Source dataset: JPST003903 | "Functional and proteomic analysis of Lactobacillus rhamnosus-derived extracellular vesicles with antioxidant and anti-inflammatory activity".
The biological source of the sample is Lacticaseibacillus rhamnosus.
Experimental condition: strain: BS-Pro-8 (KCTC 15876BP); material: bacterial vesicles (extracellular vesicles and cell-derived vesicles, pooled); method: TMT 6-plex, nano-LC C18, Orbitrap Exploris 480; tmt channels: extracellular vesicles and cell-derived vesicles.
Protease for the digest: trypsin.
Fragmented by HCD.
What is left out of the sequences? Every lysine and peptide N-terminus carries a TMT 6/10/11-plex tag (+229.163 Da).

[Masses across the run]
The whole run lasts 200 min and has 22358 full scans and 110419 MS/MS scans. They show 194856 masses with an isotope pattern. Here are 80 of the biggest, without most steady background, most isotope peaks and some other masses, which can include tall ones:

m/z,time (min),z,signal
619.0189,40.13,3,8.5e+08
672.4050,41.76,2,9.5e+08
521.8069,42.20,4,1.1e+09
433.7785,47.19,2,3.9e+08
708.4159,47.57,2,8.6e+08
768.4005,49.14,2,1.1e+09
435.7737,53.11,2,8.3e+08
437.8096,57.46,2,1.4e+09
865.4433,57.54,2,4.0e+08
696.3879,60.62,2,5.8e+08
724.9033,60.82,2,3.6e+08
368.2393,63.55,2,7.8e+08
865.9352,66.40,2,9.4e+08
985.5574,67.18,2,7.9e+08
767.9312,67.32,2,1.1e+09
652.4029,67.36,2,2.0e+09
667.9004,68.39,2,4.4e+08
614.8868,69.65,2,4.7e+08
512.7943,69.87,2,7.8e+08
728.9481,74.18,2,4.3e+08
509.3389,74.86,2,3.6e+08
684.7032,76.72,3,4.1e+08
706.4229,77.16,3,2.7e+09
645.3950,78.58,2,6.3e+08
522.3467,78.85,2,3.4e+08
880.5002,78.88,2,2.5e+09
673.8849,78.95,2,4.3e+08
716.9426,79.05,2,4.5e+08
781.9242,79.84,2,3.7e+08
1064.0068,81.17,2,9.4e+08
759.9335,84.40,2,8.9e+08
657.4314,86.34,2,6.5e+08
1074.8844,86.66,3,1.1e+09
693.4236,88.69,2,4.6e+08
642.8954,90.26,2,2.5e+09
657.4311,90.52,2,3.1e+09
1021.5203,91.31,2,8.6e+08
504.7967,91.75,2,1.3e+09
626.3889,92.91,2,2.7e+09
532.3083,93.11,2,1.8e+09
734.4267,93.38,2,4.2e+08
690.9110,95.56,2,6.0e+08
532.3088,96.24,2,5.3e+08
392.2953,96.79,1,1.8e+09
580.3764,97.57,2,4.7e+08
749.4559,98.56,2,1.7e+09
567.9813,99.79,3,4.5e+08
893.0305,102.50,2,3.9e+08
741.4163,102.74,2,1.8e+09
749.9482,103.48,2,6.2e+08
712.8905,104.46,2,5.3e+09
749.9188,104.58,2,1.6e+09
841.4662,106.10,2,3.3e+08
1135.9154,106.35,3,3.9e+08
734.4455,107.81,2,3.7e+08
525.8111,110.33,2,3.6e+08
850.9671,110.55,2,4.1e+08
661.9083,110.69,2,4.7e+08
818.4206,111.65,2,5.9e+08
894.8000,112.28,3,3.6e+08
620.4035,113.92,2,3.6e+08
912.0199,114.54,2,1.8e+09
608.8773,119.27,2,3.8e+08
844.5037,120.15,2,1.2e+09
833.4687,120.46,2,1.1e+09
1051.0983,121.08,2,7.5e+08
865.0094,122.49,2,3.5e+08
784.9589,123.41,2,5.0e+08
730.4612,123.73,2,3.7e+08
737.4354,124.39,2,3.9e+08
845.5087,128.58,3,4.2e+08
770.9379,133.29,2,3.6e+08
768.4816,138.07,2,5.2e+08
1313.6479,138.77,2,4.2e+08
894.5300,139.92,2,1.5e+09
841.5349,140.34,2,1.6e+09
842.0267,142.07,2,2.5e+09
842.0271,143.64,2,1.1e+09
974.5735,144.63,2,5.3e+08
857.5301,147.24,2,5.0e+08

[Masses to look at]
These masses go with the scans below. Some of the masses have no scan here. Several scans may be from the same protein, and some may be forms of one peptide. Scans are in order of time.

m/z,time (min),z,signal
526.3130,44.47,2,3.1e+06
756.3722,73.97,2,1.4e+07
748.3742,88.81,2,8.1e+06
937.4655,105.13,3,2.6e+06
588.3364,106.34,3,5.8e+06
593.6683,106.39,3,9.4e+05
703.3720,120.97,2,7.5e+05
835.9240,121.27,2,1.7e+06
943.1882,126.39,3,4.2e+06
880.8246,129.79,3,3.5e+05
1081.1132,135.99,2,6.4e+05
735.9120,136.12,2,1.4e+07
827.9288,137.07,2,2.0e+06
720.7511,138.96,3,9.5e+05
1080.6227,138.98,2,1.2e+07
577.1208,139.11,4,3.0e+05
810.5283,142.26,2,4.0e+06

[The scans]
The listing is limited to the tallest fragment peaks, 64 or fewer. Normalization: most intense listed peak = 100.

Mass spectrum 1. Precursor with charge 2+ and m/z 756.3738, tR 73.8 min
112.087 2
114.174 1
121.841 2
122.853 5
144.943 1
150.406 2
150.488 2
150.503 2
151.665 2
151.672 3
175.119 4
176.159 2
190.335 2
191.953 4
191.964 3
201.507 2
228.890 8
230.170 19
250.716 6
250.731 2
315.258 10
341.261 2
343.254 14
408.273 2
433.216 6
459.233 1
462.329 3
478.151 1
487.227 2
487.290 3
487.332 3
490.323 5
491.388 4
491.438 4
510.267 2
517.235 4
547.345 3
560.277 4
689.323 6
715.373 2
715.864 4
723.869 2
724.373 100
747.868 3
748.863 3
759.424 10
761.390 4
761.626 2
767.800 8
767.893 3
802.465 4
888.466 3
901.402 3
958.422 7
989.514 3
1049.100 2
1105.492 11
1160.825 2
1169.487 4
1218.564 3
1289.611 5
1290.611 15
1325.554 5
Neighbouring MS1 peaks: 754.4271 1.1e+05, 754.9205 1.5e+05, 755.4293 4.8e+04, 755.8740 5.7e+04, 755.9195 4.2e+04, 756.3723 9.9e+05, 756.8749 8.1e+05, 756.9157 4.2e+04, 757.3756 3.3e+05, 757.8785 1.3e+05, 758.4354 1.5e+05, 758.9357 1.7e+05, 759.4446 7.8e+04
Peak labels: y1 = 175.119 | y10 = 1169.487 | b1 = 343.254 | b2 = 490.323 | b3 = 547.345 | b5 = 759.424 | b6 = 888.466 | b7 = 989.514 | y4-64 = 459.233 | y5-64 = 560.277 | y6-64 = 689.323 | y8-64 = 901.402 | y9-64 = 958.422 | y10-64 = 1105.492 | a1 = 315.258 | a2 = 462.329 | p-64^2 = 724.373 | immonium R-17 = 112.087 | whole tag = 230.170
Sequence: IFGPDETM[Oxidation]SNR
P(correct): 99%
From: Probable phosphoketolase (E6L36_13920, A0A508YKR8)

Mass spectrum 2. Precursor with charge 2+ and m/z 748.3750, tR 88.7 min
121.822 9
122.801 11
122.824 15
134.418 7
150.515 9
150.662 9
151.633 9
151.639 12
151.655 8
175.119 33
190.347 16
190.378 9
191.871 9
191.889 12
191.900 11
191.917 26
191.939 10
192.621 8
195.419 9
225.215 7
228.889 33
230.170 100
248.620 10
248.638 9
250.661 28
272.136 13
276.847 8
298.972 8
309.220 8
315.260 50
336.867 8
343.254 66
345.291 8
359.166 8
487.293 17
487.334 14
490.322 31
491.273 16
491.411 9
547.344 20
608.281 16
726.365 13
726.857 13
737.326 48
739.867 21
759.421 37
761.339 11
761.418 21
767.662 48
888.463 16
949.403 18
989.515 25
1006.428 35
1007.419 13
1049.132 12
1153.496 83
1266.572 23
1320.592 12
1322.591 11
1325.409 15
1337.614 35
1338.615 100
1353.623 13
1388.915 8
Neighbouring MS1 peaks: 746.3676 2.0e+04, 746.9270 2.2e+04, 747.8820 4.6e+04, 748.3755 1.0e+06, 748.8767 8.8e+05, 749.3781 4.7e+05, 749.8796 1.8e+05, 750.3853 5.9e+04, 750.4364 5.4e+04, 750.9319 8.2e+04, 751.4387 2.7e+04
Compared with scan 1, this peptide measures about 16.00 Da lighter. The peaks in common include scan 1's b1, b2, b3, b5, b6, b7 and y1. Moved by the same mass: scan 1's y10 to 1153.496.
Peak labels: y1 = 175.119 | y5 = 608.281 | y6 = 737.326 | y8 = 949.403 | y9 = 1006.428 | y10 = 1153.496 | b1 = 343.254 | b2 = 490.322 | b3 = 547.344 | b5 = 759.421 | b6 = 888.463 | b7 = 989.515 | y2-17 = 272.136 | y3-17 = 359.166 | a1 = 315.260 | p-17^2 = 739.867 | whole tag = 230.170
Sequence: IFGPDETMSNR
P(correct): 99%
From: Probable phosphoketolase (E6L36_13920, A0A508YKR8)

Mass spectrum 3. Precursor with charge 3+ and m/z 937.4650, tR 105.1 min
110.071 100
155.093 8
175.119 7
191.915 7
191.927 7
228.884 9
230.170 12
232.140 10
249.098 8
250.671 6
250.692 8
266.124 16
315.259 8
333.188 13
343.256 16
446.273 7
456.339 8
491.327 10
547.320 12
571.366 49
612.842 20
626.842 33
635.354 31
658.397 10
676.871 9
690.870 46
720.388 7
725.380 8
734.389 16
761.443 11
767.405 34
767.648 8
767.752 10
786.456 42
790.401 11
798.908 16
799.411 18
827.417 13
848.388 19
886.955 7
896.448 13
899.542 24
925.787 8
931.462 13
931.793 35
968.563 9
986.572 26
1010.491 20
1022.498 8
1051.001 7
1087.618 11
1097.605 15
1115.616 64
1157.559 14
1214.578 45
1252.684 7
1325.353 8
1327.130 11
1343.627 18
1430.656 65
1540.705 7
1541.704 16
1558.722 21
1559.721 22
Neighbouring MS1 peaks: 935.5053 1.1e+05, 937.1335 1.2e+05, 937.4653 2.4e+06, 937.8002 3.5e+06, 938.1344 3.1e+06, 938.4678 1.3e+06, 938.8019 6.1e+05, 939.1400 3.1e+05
Peak labels: y1 = 175.119 | y2 = 232.140 | y3 = 333.188 | y4 = 446.273 | y5 = 547.320 | y7 = 767.405 | y8 = 896.448 | y9 = 1010.491 | y10 = 1157.559 | y11 = 1214.578 | y12 = 1343.627 | y13 = 1430.656 | y14 = 1558.722 | y15^2 = 848.388 | b1 = 343.256 | b2 = 456.339 | b3 = 571.366 | b4 = 658.397 | b5 = 786.456 | b6 = 899.542 | b7 = 986.572 | b8 = 1115.616 | b9 = 1252.684 | b9^2 = 626.842 | b10^2 = 690.870 | b11^2 = 734.389 | b12^2 = 798.908 | b13^2 = 827.417 | b16^2 = 1022.498 | b17^2 = 1051.001 | y14-18 = 1540.705 | b7-18 = 968.563 | b8-18 = 1097.605 | b11-18^2 = 725.380 | b12-17^2 = 790.401 | a1 = 315.259 | a8 = 1087.618 | p-18^3 = 931.462 | p-17^3 = 931.793 | HQ internal = 266.124 | immonium H = 110.071 | whole tag = 230.170 | b12^2 13C = 799.411 | y14 13C = 1559.721
Sequence: IIDSQLSEHQSEGFNEGYTLTGR
P(correct): 99%
From: Probable phosphoketolase (E6L36_13920, A0A508YKR8)

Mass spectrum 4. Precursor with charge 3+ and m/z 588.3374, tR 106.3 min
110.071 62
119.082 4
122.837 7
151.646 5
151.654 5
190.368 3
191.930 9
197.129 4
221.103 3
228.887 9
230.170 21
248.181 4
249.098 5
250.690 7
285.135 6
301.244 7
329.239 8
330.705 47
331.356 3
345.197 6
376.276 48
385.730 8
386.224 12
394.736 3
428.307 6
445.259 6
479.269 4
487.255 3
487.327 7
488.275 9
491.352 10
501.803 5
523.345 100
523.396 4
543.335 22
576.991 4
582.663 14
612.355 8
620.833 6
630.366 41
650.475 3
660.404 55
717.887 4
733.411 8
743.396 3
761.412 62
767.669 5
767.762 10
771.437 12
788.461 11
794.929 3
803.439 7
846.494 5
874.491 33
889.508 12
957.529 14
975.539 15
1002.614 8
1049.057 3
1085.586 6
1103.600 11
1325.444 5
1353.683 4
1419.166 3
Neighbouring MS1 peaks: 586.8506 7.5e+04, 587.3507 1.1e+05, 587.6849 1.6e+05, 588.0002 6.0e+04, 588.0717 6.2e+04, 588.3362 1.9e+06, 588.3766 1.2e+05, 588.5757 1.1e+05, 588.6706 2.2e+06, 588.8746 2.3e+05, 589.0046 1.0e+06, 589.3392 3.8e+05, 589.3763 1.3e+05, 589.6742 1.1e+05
Peak labels: y1 = 376.276 | y2 = 523.345 | y3 = 660.404 | y3^2 = 330.705 | y4 = 788.461 | y4^2 = 394.736 | y5 = 889.508 | y5^2 = 445.259 | y6^2 = 501.803 | y10^2 = 717.887 | b1 = 329.239 | b2 = 428.307 | b3 = 543.335 | b4 = 630.366 | b5 = 761.412 | b6 = 874.491 | b7 = 975.539 | b8 = 1103.600 | b9^2 = 620.833 | y4-17 = 771.437 | y4-17^2 = 386.224 | b4-18 = 612.355 | b5-18 = 743.396 | b7-18 = 957.529 | b8-18 = 1085.586 | a1 = 301.244 | a5 = 733.411 | a6 = 846.494 | p-17^3 = 582.663 | HF internal = 285.135 | immonium H = 110.071 | whole tag = 230.170
Sequence: VVDSMLTQHFK
P(correct): 99%
From: Probable phosphoketolase (E6L36_13920, A0A508YKR8)

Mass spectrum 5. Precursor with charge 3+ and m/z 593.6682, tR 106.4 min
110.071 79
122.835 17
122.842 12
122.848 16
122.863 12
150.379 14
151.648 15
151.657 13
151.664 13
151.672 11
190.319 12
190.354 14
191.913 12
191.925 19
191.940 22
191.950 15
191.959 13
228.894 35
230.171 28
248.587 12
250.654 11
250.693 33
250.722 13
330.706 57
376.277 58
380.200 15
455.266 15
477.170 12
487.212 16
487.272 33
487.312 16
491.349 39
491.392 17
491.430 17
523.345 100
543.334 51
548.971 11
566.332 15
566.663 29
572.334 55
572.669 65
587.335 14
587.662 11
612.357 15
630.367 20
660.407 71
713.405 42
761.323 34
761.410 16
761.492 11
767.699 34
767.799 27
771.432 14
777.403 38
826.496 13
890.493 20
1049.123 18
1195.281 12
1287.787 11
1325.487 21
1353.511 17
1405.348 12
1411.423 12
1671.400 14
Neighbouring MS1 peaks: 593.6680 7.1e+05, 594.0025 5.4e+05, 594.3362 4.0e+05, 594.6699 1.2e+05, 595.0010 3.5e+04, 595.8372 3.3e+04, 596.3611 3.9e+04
Against scan 4, the neutral mass is about 15.99 Da heavier. Shared peaks include that scan's b3, b4, y1, y2, y3 and y3^2. Moved by the same mass: scan 4's b5 to 777.403, b6 to 890.493.
Peak labels: y1 = 376.277 | y2 = 523.345 | y3 = 660.407 | y3^2 = 330.706 | b3 = 543.334 | b4 = 630.367 | b5 = 777.403 | b6 = 890.493 | y4-17 = 771.432 | b4-18 = 612.357 | b5-64 = 713.405 | p-64^3 = 572.334 | p-18^3 = 587.662 | immonium H = 110.071 | whole tag = 230.171 | p-64^3 13C = 572.669
Sequence: VVDSM[Oxidation]LTQHFK
P(correct): 99%
From: Probable phosphoketolase (E6L36_13920, A0A508YKR8)

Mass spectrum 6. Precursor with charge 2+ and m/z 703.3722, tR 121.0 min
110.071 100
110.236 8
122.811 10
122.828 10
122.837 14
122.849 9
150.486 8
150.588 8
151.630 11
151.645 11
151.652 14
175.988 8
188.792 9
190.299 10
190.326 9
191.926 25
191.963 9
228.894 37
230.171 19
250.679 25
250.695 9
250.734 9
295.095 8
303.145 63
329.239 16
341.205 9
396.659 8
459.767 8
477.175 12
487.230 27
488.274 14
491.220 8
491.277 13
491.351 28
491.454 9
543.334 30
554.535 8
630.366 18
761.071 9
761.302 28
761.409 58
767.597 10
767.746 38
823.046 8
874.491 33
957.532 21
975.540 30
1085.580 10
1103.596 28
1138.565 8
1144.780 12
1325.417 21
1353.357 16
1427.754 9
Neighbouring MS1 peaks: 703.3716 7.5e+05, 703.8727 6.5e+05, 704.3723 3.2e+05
Compared with scan 4, this peptide measures about 357.26 Da lighter. Recurring here: that scan's b1, b3, b4, b5, b6, b7 and b8. Shifted by that mass: scan 4's y3 to 303.145 (y2 here).
Peak labels: y2 = 303.145 | b1 = 329.239 | b3 = 543.334 | b4 = 630.366 | b5 = 761.409 | b6 = 874.491 | b7 = 975.540 | b8 = 1103.596 | b7-18 = 957.532 | b8-18 = 1085.580 | immonium H = 110.071 | whole tag = 230.171
Sequence: VVDSMLTQHF
P(correct): 99%
From: Probable phosphoketolase (E6L36_13920, A0A508YKR8)

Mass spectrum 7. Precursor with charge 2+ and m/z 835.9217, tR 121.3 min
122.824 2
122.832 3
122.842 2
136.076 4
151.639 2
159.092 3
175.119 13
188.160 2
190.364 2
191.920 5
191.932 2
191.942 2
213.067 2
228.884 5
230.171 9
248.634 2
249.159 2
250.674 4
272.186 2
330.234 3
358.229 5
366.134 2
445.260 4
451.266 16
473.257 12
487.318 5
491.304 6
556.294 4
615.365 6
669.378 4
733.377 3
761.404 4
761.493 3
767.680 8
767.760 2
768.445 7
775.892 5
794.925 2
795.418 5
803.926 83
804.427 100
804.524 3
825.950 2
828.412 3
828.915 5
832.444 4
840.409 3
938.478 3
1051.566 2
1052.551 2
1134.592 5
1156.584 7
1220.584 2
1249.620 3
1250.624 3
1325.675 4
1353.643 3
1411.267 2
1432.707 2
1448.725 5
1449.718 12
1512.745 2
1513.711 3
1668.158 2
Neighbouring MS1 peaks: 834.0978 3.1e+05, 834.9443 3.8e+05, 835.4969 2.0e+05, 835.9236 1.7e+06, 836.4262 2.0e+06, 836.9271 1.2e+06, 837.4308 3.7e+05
Peak labels: y1 = 175.119 | y3 = 451.266 | y7 = 938.478 | y8 = 1051.566 | b1 = 358.229 | b2 = 473.257 | b4 = 733.377 | b5 = 832.444 | b8 = 1220.584 | y9-64 = 1134.592 | y10-64 = 1249.620 | b3-64 = 556.294 | b4-64 = 669.378 | b5-64 = 768.445 | b8-64 = 1156.584 | a1 = 330.234 | a2 = 445.260 | p-64^2 = 803.926 | immonium Y = 136.076 | immonium W = 159.092 | whole tag = 230.171 | p-64^2 13C = 804.427 | y10-64 13C = 1250.624
Sequence: QDM[Oxidation]IVWSDYLR
P(correct): 99%
From: Probable phosphoketolase (E6L36_13920, A0A508YKR8)

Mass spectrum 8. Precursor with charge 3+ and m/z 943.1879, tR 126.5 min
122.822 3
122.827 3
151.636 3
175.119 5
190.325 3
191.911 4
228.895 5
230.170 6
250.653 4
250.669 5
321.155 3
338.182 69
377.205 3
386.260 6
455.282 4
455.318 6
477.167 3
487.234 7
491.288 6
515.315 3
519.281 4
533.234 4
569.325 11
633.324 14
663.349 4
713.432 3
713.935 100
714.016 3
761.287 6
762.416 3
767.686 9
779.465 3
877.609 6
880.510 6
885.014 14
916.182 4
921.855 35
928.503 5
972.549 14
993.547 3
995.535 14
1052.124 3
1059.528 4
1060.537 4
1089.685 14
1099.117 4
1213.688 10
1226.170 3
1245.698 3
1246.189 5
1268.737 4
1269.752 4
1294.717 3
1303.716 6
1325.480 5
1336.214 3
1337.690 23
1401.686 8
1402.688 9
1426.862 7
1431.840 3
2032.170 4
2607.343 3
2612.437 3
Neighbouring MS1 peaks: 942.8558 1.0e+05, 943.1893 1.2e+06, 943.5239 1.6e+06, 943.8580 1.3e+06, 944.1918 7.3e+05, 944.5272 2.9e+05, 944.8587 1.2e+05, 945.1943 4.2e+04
Peak labels: y1 = 175.119 | y2 = 338.182 | y5 = 663.349 | y6 = 762.416 | y8 = 972.549 | y10 = 1426.862 | y10^2 = 713.935 | y14^2 = 885.014 | y21^2 = 1226.170 | b1 = 377.205 | b3 = 519.281 | b4 = 633.324 | b8 = 1059.528 | b12 = 1401.686 | b14^2 = 928.503 | b20^2 = 1245.698 | y2-17 = 321.155 | y4-17 = 533.234 | b3-64 = 455.282 | b4-64 = 569.325 | b6-64 = 779.465 | b7-64 = 880.510 | b8-64 = 995.535 | b12-64 = 1337.690 | a3 = 491.288 | p-64^3 = 921.855 | PK internal = 455.318 | PKPLVL internal = 877.609 | whole tag = 230.170 | b8 13C = 1060.537 | b20^2 13C = 1246.189 | b12 13C = 1402.688
Sequence: M[Oxidation]AANPITN[Deamidated]GGLDPKPLVLPDYR
P(correct): 90%
From: Probable phosphoketolase (E6L36_13920, A0A508YKR8)

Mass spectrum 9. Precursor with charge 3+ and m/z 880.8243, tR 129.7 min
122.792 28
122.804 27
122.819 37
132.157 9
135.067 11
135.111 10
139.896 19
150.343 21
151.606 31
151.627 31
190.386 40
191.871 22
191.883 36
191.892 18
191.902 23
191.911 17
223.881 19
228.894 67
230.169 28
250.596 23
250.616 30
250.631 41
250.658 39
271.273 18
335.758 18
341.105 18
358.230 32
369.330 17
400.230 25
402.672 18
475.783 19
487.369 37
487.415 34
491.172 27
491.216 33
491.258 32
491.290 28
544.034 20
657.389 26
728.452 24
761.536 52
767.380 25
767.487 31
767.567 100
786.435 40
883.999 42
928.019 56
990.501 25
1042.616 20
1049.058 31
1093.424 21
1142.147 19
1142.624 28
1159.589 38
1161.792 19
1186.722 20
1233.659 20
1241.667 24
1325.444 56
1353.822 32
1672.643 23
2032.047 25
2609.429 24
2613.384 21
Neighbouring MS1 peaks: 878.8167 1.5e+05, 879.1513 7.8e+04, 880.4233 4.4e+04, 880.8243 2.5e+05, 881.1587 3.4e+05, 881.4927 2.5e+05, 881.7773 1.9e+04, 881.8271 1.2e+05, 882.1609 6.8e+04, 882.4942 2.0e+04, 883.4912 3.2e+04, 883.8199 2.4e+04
Peak labels: y4 = 400.230 | y9 = 990.501 | y15^2 = 928.019 | b1 = 358.230 | b3 = 657.389 | b4 = 786.435 | b7 = 1353.822 | b18^2 = 1233.659 | whole tag = 230.169
Sequence: QWLEPIKEPADQYLAPAGR
P(correct): 80%
From: Probable phosphoketolase (E6L36_13920, A0A508YKR8), if the peptide is right

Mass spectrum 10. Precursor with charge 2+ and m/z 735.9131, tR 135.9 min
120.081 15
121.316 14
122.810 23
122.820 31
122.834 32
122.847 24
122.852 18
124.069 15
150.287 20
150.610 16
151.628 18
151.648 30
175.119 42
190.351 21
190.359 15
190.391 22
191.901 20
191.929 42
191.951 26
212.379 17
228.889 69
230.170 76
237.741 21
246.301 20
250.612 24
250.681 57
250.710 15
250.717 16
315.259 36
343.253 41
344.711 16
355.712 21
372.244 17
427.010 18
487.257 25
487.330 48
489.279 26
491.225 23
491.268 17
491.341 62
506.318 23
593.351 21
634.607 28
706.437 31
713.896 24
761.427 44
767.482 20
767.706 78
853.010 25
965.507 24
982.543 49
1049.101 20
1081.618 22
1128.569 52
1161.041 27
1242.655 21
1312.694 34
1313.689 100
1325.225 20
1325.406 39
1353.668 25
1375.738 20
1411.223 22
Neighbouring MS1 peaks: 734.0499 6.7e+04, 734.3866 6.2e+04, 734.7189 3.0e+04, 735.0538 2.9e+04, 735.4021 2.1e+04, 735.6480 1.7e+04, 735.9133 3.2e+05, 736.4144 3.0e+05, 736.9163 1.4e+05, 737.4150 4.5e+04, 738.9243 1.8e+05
Peak labels: y1 = 175.119 | y4 = 489.279 | y8 = 965.507 | y9 = 1128.569 | b1 = 343.253 | b2 = 506.318 | b3 = 593.351 | b4 = 706.437 | b6 = 982.543 | b7 = 1081.618 | a1 = 315.259 | immonium F = 120.081 | whole tag = 230.170
Sequence: LYSLFEVTNR
P(correct): 99%
From: Probable phosphoketolase (E6L36_13920, A0A508YKR8)

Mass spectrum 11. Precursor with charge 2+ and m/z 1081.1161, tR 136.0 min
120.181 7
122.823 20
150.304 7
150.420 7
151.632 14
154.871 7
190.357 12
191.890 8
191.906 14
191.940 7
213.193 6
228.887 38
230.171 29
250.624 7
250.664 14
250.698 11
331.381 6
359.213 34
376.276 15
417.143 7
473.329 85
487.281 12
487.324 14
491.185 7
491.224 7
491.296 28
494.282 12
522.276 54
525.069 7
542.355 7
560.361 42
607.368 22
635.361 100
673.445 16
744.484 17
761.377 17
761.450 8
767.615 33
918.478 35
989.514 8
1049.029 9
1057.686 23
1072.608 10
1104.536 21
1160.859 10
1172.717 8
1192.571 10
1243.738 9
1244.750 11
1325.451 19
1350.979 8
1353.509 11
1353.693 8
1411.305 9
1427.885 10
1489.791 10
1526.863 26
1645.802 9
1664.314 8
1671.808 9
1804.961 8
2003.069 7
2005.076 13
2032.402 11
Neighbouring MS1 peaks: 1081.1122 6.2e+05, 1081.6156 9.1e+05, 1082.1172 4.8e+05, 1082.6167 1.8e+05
Peak labels: y1 = 376.276 | y2 = 473.329 | y3 = 560.361 | y4 = 673.445 | y5 = 744.484 | y8 = 1057.686 | y9 = 1172.717 | y10 = 1243.738 | y13 = 1526.863 | b1 = 359.213 | b2 = 522.276 | b3 = 635.361 | b6 = 918.478 | b7 = 989.514 | b8 = 1104.536 | y3-18 = 542.355 | a2 = 494.282 | a3 = 607.368 | p-17^2 = 1072.608 | whole tag = 230.171 | y10 13C = 1244.750
Sequence: EYLPADAN[Deamidated]SLLAISPK
P(correct): 99%
From: Probable phosphoketolase (E6L36_13920, A0A508YKR8)

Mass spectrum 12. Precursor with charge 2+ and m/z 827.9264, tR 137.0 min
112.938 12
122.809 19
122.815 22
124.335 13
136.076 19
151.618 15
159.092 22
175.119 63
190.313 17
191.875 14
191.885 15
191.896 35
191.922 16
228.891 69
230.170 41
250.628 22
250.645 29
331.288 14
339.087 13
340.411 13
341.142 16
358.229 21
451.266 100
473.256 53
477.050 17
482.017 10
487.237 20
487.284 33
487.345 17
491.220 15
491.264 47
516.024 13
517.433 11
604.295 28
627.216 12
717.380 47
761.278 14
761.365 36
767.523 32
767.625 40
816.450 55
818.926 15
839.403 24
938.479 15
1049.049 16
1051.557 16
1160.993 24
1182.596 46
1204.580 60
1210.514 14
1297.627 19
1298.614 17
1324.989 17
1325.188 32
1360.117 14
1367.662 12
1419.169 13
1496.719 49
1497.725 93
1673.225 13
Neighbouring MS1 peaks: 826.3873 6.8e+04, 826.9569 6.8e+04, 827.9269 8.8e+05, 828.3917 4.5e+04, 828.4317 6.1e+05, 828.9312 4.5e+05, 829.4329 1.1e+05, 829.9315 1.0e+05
Against scan 7, this peptide measures about 15.99 Da lighter. The peaks in common include scan 7's b1, b2, y1, y3, y7 and y8. Moved by the same mass: scan 7's b4 to 717.380, b5 to 816.450, b8 to 1204.580.
Peak labels: y1 = 175.119 | y3 = 451.266 | y6 = 839.403 | y7 = 938.479 | y8 = 1051.557 | y9 = 1182.596 | y10 = 1297.627 | b1 = 358.229 | b2 = 473.256 | b3 = 604.295 | b4 = 717.380 | b5 = 816.450 | b8 = 1204.580 | b9 = 1367.662 | p-18^2 = 818.926 | immonium Y = 136.076 | immonium W = 159.092 | whole tag = 230.170
Sequence: QDMIVWSDYLR
P(correct): 99%
From: Probable phosphoketolase (E6L36_13920, A0A508YKR8)

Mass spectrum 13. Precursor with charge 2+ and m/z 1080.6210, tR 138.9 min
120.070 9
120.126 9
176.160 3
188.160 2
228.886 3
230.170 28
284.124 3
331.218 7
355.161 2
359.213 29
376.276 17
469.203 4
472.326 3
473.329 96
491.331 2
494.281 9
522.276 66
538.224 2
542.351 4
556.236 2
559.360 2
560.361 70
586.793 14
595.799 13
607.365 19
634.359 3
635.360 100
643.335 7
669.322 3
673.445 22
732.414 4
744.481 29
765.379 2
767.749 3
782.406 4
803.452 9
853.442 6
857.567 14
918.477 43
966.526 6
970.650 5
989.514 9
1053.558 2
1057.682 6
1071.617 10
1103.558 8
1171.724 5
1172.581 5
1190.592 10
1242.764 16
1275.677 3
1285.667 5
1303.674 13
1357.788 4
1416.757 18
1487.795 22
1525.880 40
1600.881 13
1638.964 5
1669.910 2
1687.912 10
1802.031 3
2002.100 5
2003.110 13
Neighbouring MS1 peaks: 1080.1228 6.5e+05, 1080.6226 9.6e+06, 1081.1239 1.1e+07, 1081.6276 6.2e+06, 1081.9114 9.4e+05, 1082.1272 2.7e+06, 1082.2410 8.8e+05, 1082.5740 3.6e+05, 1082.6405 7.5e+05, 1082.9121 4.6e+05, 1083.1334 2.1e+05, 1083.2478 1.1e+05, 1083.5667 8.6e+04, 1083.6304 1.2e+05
Relative to scan 11, this peptide measures about 0.99 Da lighter. Recurring here: scan 11's b6, b7, y1, y2, y3, y4, y5 and y8. Moved by the same mass: scan 11's b8 to 1103.558, y9 to 1171.724, y10 to 1242.764, y13 to 1525.880.
Peak labels: y1 = 376.276 | y2 = 473.329 | y3 = 560.361 | y4 = 673.445 | y5 = 744.481 | y6 = 857.567 | y7 = 970.650 | y8 = 1057.682 | y9 = 1171.724 | y10 = 1242.764 | y11 = 1357.788 | y13 = 1525.880 | y14 = 1638.964 | y15 = 1802.031 | b1 = 359.213 | b2 = 522.276 | b3 = 635.360 | b4 = 732.414 | b5 = 803.452 | b6 = 918.477 | b7 = 989.514 | b8 = 1103.558 | b9 = 1190.592 | b10 = 1303.674 | b11 = 1416.757 | b12 = 1487.795 | b13 = 1600.881 | b14 = 1687.912 | y3-18 = 542.351 | b9-18 = 1172.581 | b10-18 = 1285.667 | b14-18 = 1669.910 | a1 = 331.218 | a2 = 494.281 | a3 = 607.365 | a10 = 1275.677 | p-18^2 = 1071.617 | PAD internal = 284.124 | PADA internal = 355.161 | PADAN internal = 469.203 | PADANS internal = 556.236 | whole tag = 230.170
Sequence: EYLPADANSLLAISPK
P(correct): 99%
From: Probable phosphoketolase (E6L36_13920, A0A508YKR8)

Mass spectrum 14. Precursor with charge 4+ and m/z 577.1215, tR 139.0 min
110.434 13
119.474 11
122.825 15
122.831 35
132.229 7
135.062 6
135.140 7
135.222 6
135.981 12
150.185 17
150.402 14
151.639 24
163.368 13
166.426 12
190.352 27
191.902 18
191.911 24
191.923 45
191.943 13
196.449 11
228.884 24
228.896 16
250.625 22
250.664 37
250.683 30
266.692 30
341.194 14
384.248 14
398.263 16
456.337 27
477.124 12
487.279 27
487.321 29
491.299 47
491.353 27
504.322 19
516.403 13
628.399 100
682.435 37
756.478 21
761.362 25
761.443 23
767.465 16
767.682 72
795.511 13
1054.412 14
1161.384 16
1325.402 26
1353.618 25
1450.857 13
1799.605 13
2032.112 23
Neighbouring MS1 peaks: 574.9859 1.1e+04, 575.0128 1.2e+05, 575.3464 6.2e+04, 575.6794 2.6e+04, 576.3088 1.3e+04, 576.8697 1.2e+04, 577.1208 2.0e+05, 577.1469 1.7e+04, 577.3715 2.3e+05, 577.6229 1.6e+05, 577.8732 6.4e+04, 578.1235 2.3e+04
Peak labels: y2^2 = 266.692 | y7^2 = 628.399 | y10^3 = 504.322 | b2 = 456.337 | b4 = 682.435 | b5 = 795.511
Sequence: LIPELAALPPKGDKR
P(correct): 60%
From: Probable phosphoketolase (E6L36_13920, A0A508YKR8), if the peptide is right

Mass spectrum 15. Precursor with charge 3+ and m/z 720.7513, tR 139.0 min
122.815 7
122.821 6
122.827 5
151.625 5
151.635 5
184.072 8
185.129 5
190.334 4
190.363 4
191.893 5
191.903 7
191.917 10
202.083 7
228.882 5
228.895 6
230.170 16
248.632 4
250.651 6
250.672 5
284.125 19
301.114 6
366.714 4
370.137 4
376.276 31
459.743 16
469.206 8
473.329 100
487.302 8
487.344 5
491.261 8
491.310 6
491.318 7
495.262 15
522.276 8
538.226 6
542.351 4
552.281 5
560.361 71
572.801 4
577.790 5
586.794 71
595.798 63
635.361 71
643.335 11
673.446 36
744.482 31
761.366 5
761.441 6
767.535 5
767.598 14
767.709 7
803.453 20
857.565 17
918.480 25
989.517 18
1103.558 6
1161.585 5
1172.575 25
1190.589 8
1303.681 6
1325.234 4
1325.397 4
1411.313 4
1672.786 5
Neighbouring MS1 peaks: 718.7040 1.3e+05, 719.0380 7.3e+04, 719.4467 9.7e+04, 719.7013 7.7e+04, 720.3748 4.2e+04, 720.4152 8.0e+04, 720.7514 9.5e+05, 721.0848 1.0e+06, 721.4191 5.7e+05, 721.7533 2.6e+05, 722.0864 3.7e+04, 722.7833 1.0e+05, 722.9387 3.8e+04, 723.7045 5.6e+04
The same neutral mass as scan 13, in a different charge state and at about the same time. Shared peaks include scan 13's b9, b10, y1, y2, y3, y4, y5 and y6.
Peak labels: y1 = 376.276 | y2 = 473.329 | y3 = 560.361 | y4 = 673.446 | y5 = 744.482 | y6 = 857.565 | b2 = 522.276 | b3 = 635.361 | b5 = 803.453 | b6 = 918.480 | b7 = 989.517 | b8 = 1103.558 | b9 = 1190.589 | b10 = 1303.681 | y3-18 = 542.351 | b9-18 = 1172.575 | NS-18 internal = 184.072 | LA internal = 185.129 | NS internal = 202.083 | PAD internal = 284.125 | DAN internal = 301.114 | PADAN internal = 469.206 | whole tag = 230.170
Sequence: EYLPADANSLLAISPK
P(correct): 99%
From: Probable phosphoketolase (E6L36_13920, A0A508YKR8)

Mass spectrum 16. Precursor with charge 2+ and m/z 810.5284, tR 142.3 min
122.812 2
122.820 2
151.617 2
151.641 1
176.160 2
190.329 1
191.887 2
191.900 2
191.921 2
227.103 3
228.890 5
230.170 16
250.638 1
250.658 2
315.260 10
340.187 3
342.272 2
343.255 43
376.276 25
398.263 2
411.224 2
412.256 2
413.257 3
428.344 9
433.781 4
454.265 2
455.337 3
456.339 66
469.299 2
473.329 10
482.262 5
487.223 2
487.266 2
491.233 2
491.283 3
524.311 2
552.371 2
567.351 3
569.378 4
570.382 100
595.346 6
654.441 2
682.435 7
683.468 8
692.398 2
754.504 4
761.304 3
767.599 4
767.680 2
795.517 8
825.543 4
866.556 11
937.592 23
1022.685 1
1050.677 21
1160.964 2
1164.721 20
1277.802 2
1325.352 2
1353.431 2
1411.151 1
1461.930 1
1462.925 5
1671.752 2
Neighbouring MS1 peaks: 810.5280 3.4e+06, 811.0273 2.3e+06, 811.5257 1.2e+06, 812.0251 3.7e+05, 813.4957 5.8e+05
Peak labels: y1 = 376.276 | y2 = 473.329 | y3 = 570.382 | y4 = 683.468 | y5 = 754.504 | y6 = 825.543 | y9 = 1164.721 | y10 = 1277.802 | b1 = 343.255 | b2 = 456.339 | b4 = 682.435 | b5 = 795.517 | b6 = 866.556 | b7 = 937.592 | b8 = 1050.677 | y3-18 = 552.371 | a1 = 315.260 | a2 = 428.344 | a4 = 654.441 | a8 = 1022.685 | PE internal = 227.103 | IPE internal = 340.187 | PELA internal = 411.224 | PELAA internal = 482.262 | PELAAL internal = 595.346 | whole tag = 230.170
Sequence: LIPELAALPPK
P(correct): 99%
From: Probable phosphoketolase (E6L36_13920, A0A508YKR8)

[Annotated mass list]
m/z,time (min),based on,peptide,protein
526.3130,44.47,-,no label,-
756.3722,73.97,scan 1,IFGPDETM[Oxidation]SNR,Probable phosphoketolase (A0A508YKR8)
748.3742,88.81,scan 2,IFGPDETMSNR,Probable phosphoketolase (A0A508YKR8)
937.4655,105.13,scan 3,IIDSQLSEHQSEGFNEGYTLTGR,Probable phosphoketolase (A0A508YKR8)
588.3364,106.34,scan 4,VVDSMLTQHFK,Probable phosphoketolase (A0A508YKR8)
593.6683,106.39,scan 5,VVDSM[Oxidation]LTQHFK,Probable phosphoketolase (A0A508YKR8)
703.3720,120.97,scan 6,VVDSMLTQHF,Probable phosphoketolase (A0A508YKR8)
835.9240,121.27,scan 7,QDM[Oxidation]IVWSDYLR,Probable phosphoketolase (A0A508YKR8)
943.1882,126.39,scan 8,M[Oxidation]AANPITN[Deamidated]GGLDPKPLVLPDYR,Probable phosphoketolase (A0A508YKR8)
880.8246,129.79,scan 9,QWLEPIKEPADQYLAPAGR (uncertain),"Probable phosphoketolase (A0A508YKR8), if the peptide is right"
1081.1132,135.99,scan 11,EYLPADAN[Deamidated]SLLAISPK,Probable phosphoketolase (A0A508YKR8)
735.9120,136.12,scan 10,LYSLFEVTNR,Probable phosphoketolase (A0A508YKR8)
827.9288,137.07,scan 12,QDMIVWSDYLR,Probable phosphoketolase (A0A508YKR8)
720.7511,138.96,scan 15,EYLPADANSLLAISPK,Probable phosphoketolase (A0A508YKR8)
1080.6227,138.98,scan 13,EYLPADANSLLAISPK,Probable phosphoketolase (A0A508YKR8)
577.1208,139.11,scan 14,LIPELAALPPKGDKR (uncertain),"Probable phosphoketolase (A0A508YKR8), if the peptide is right"
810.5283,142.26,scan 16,LIPELAALPPK,Probable phosphoketolase (A0A508YKR8)

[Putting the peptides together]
- Scans 1, 2, 3, 4, 5, 6, 7, 8, 10, 11, 12, 13, 15 and 16: 9 peptides of Probable phosphoketolase (E6L36_13920, A0A508YKR8). These scans cover residues 347-357, 362-383, 398-408, 420-440, 460-482, 495-505 and 559-574 of its 793 residues. Scans 9 and 14 may belong here too.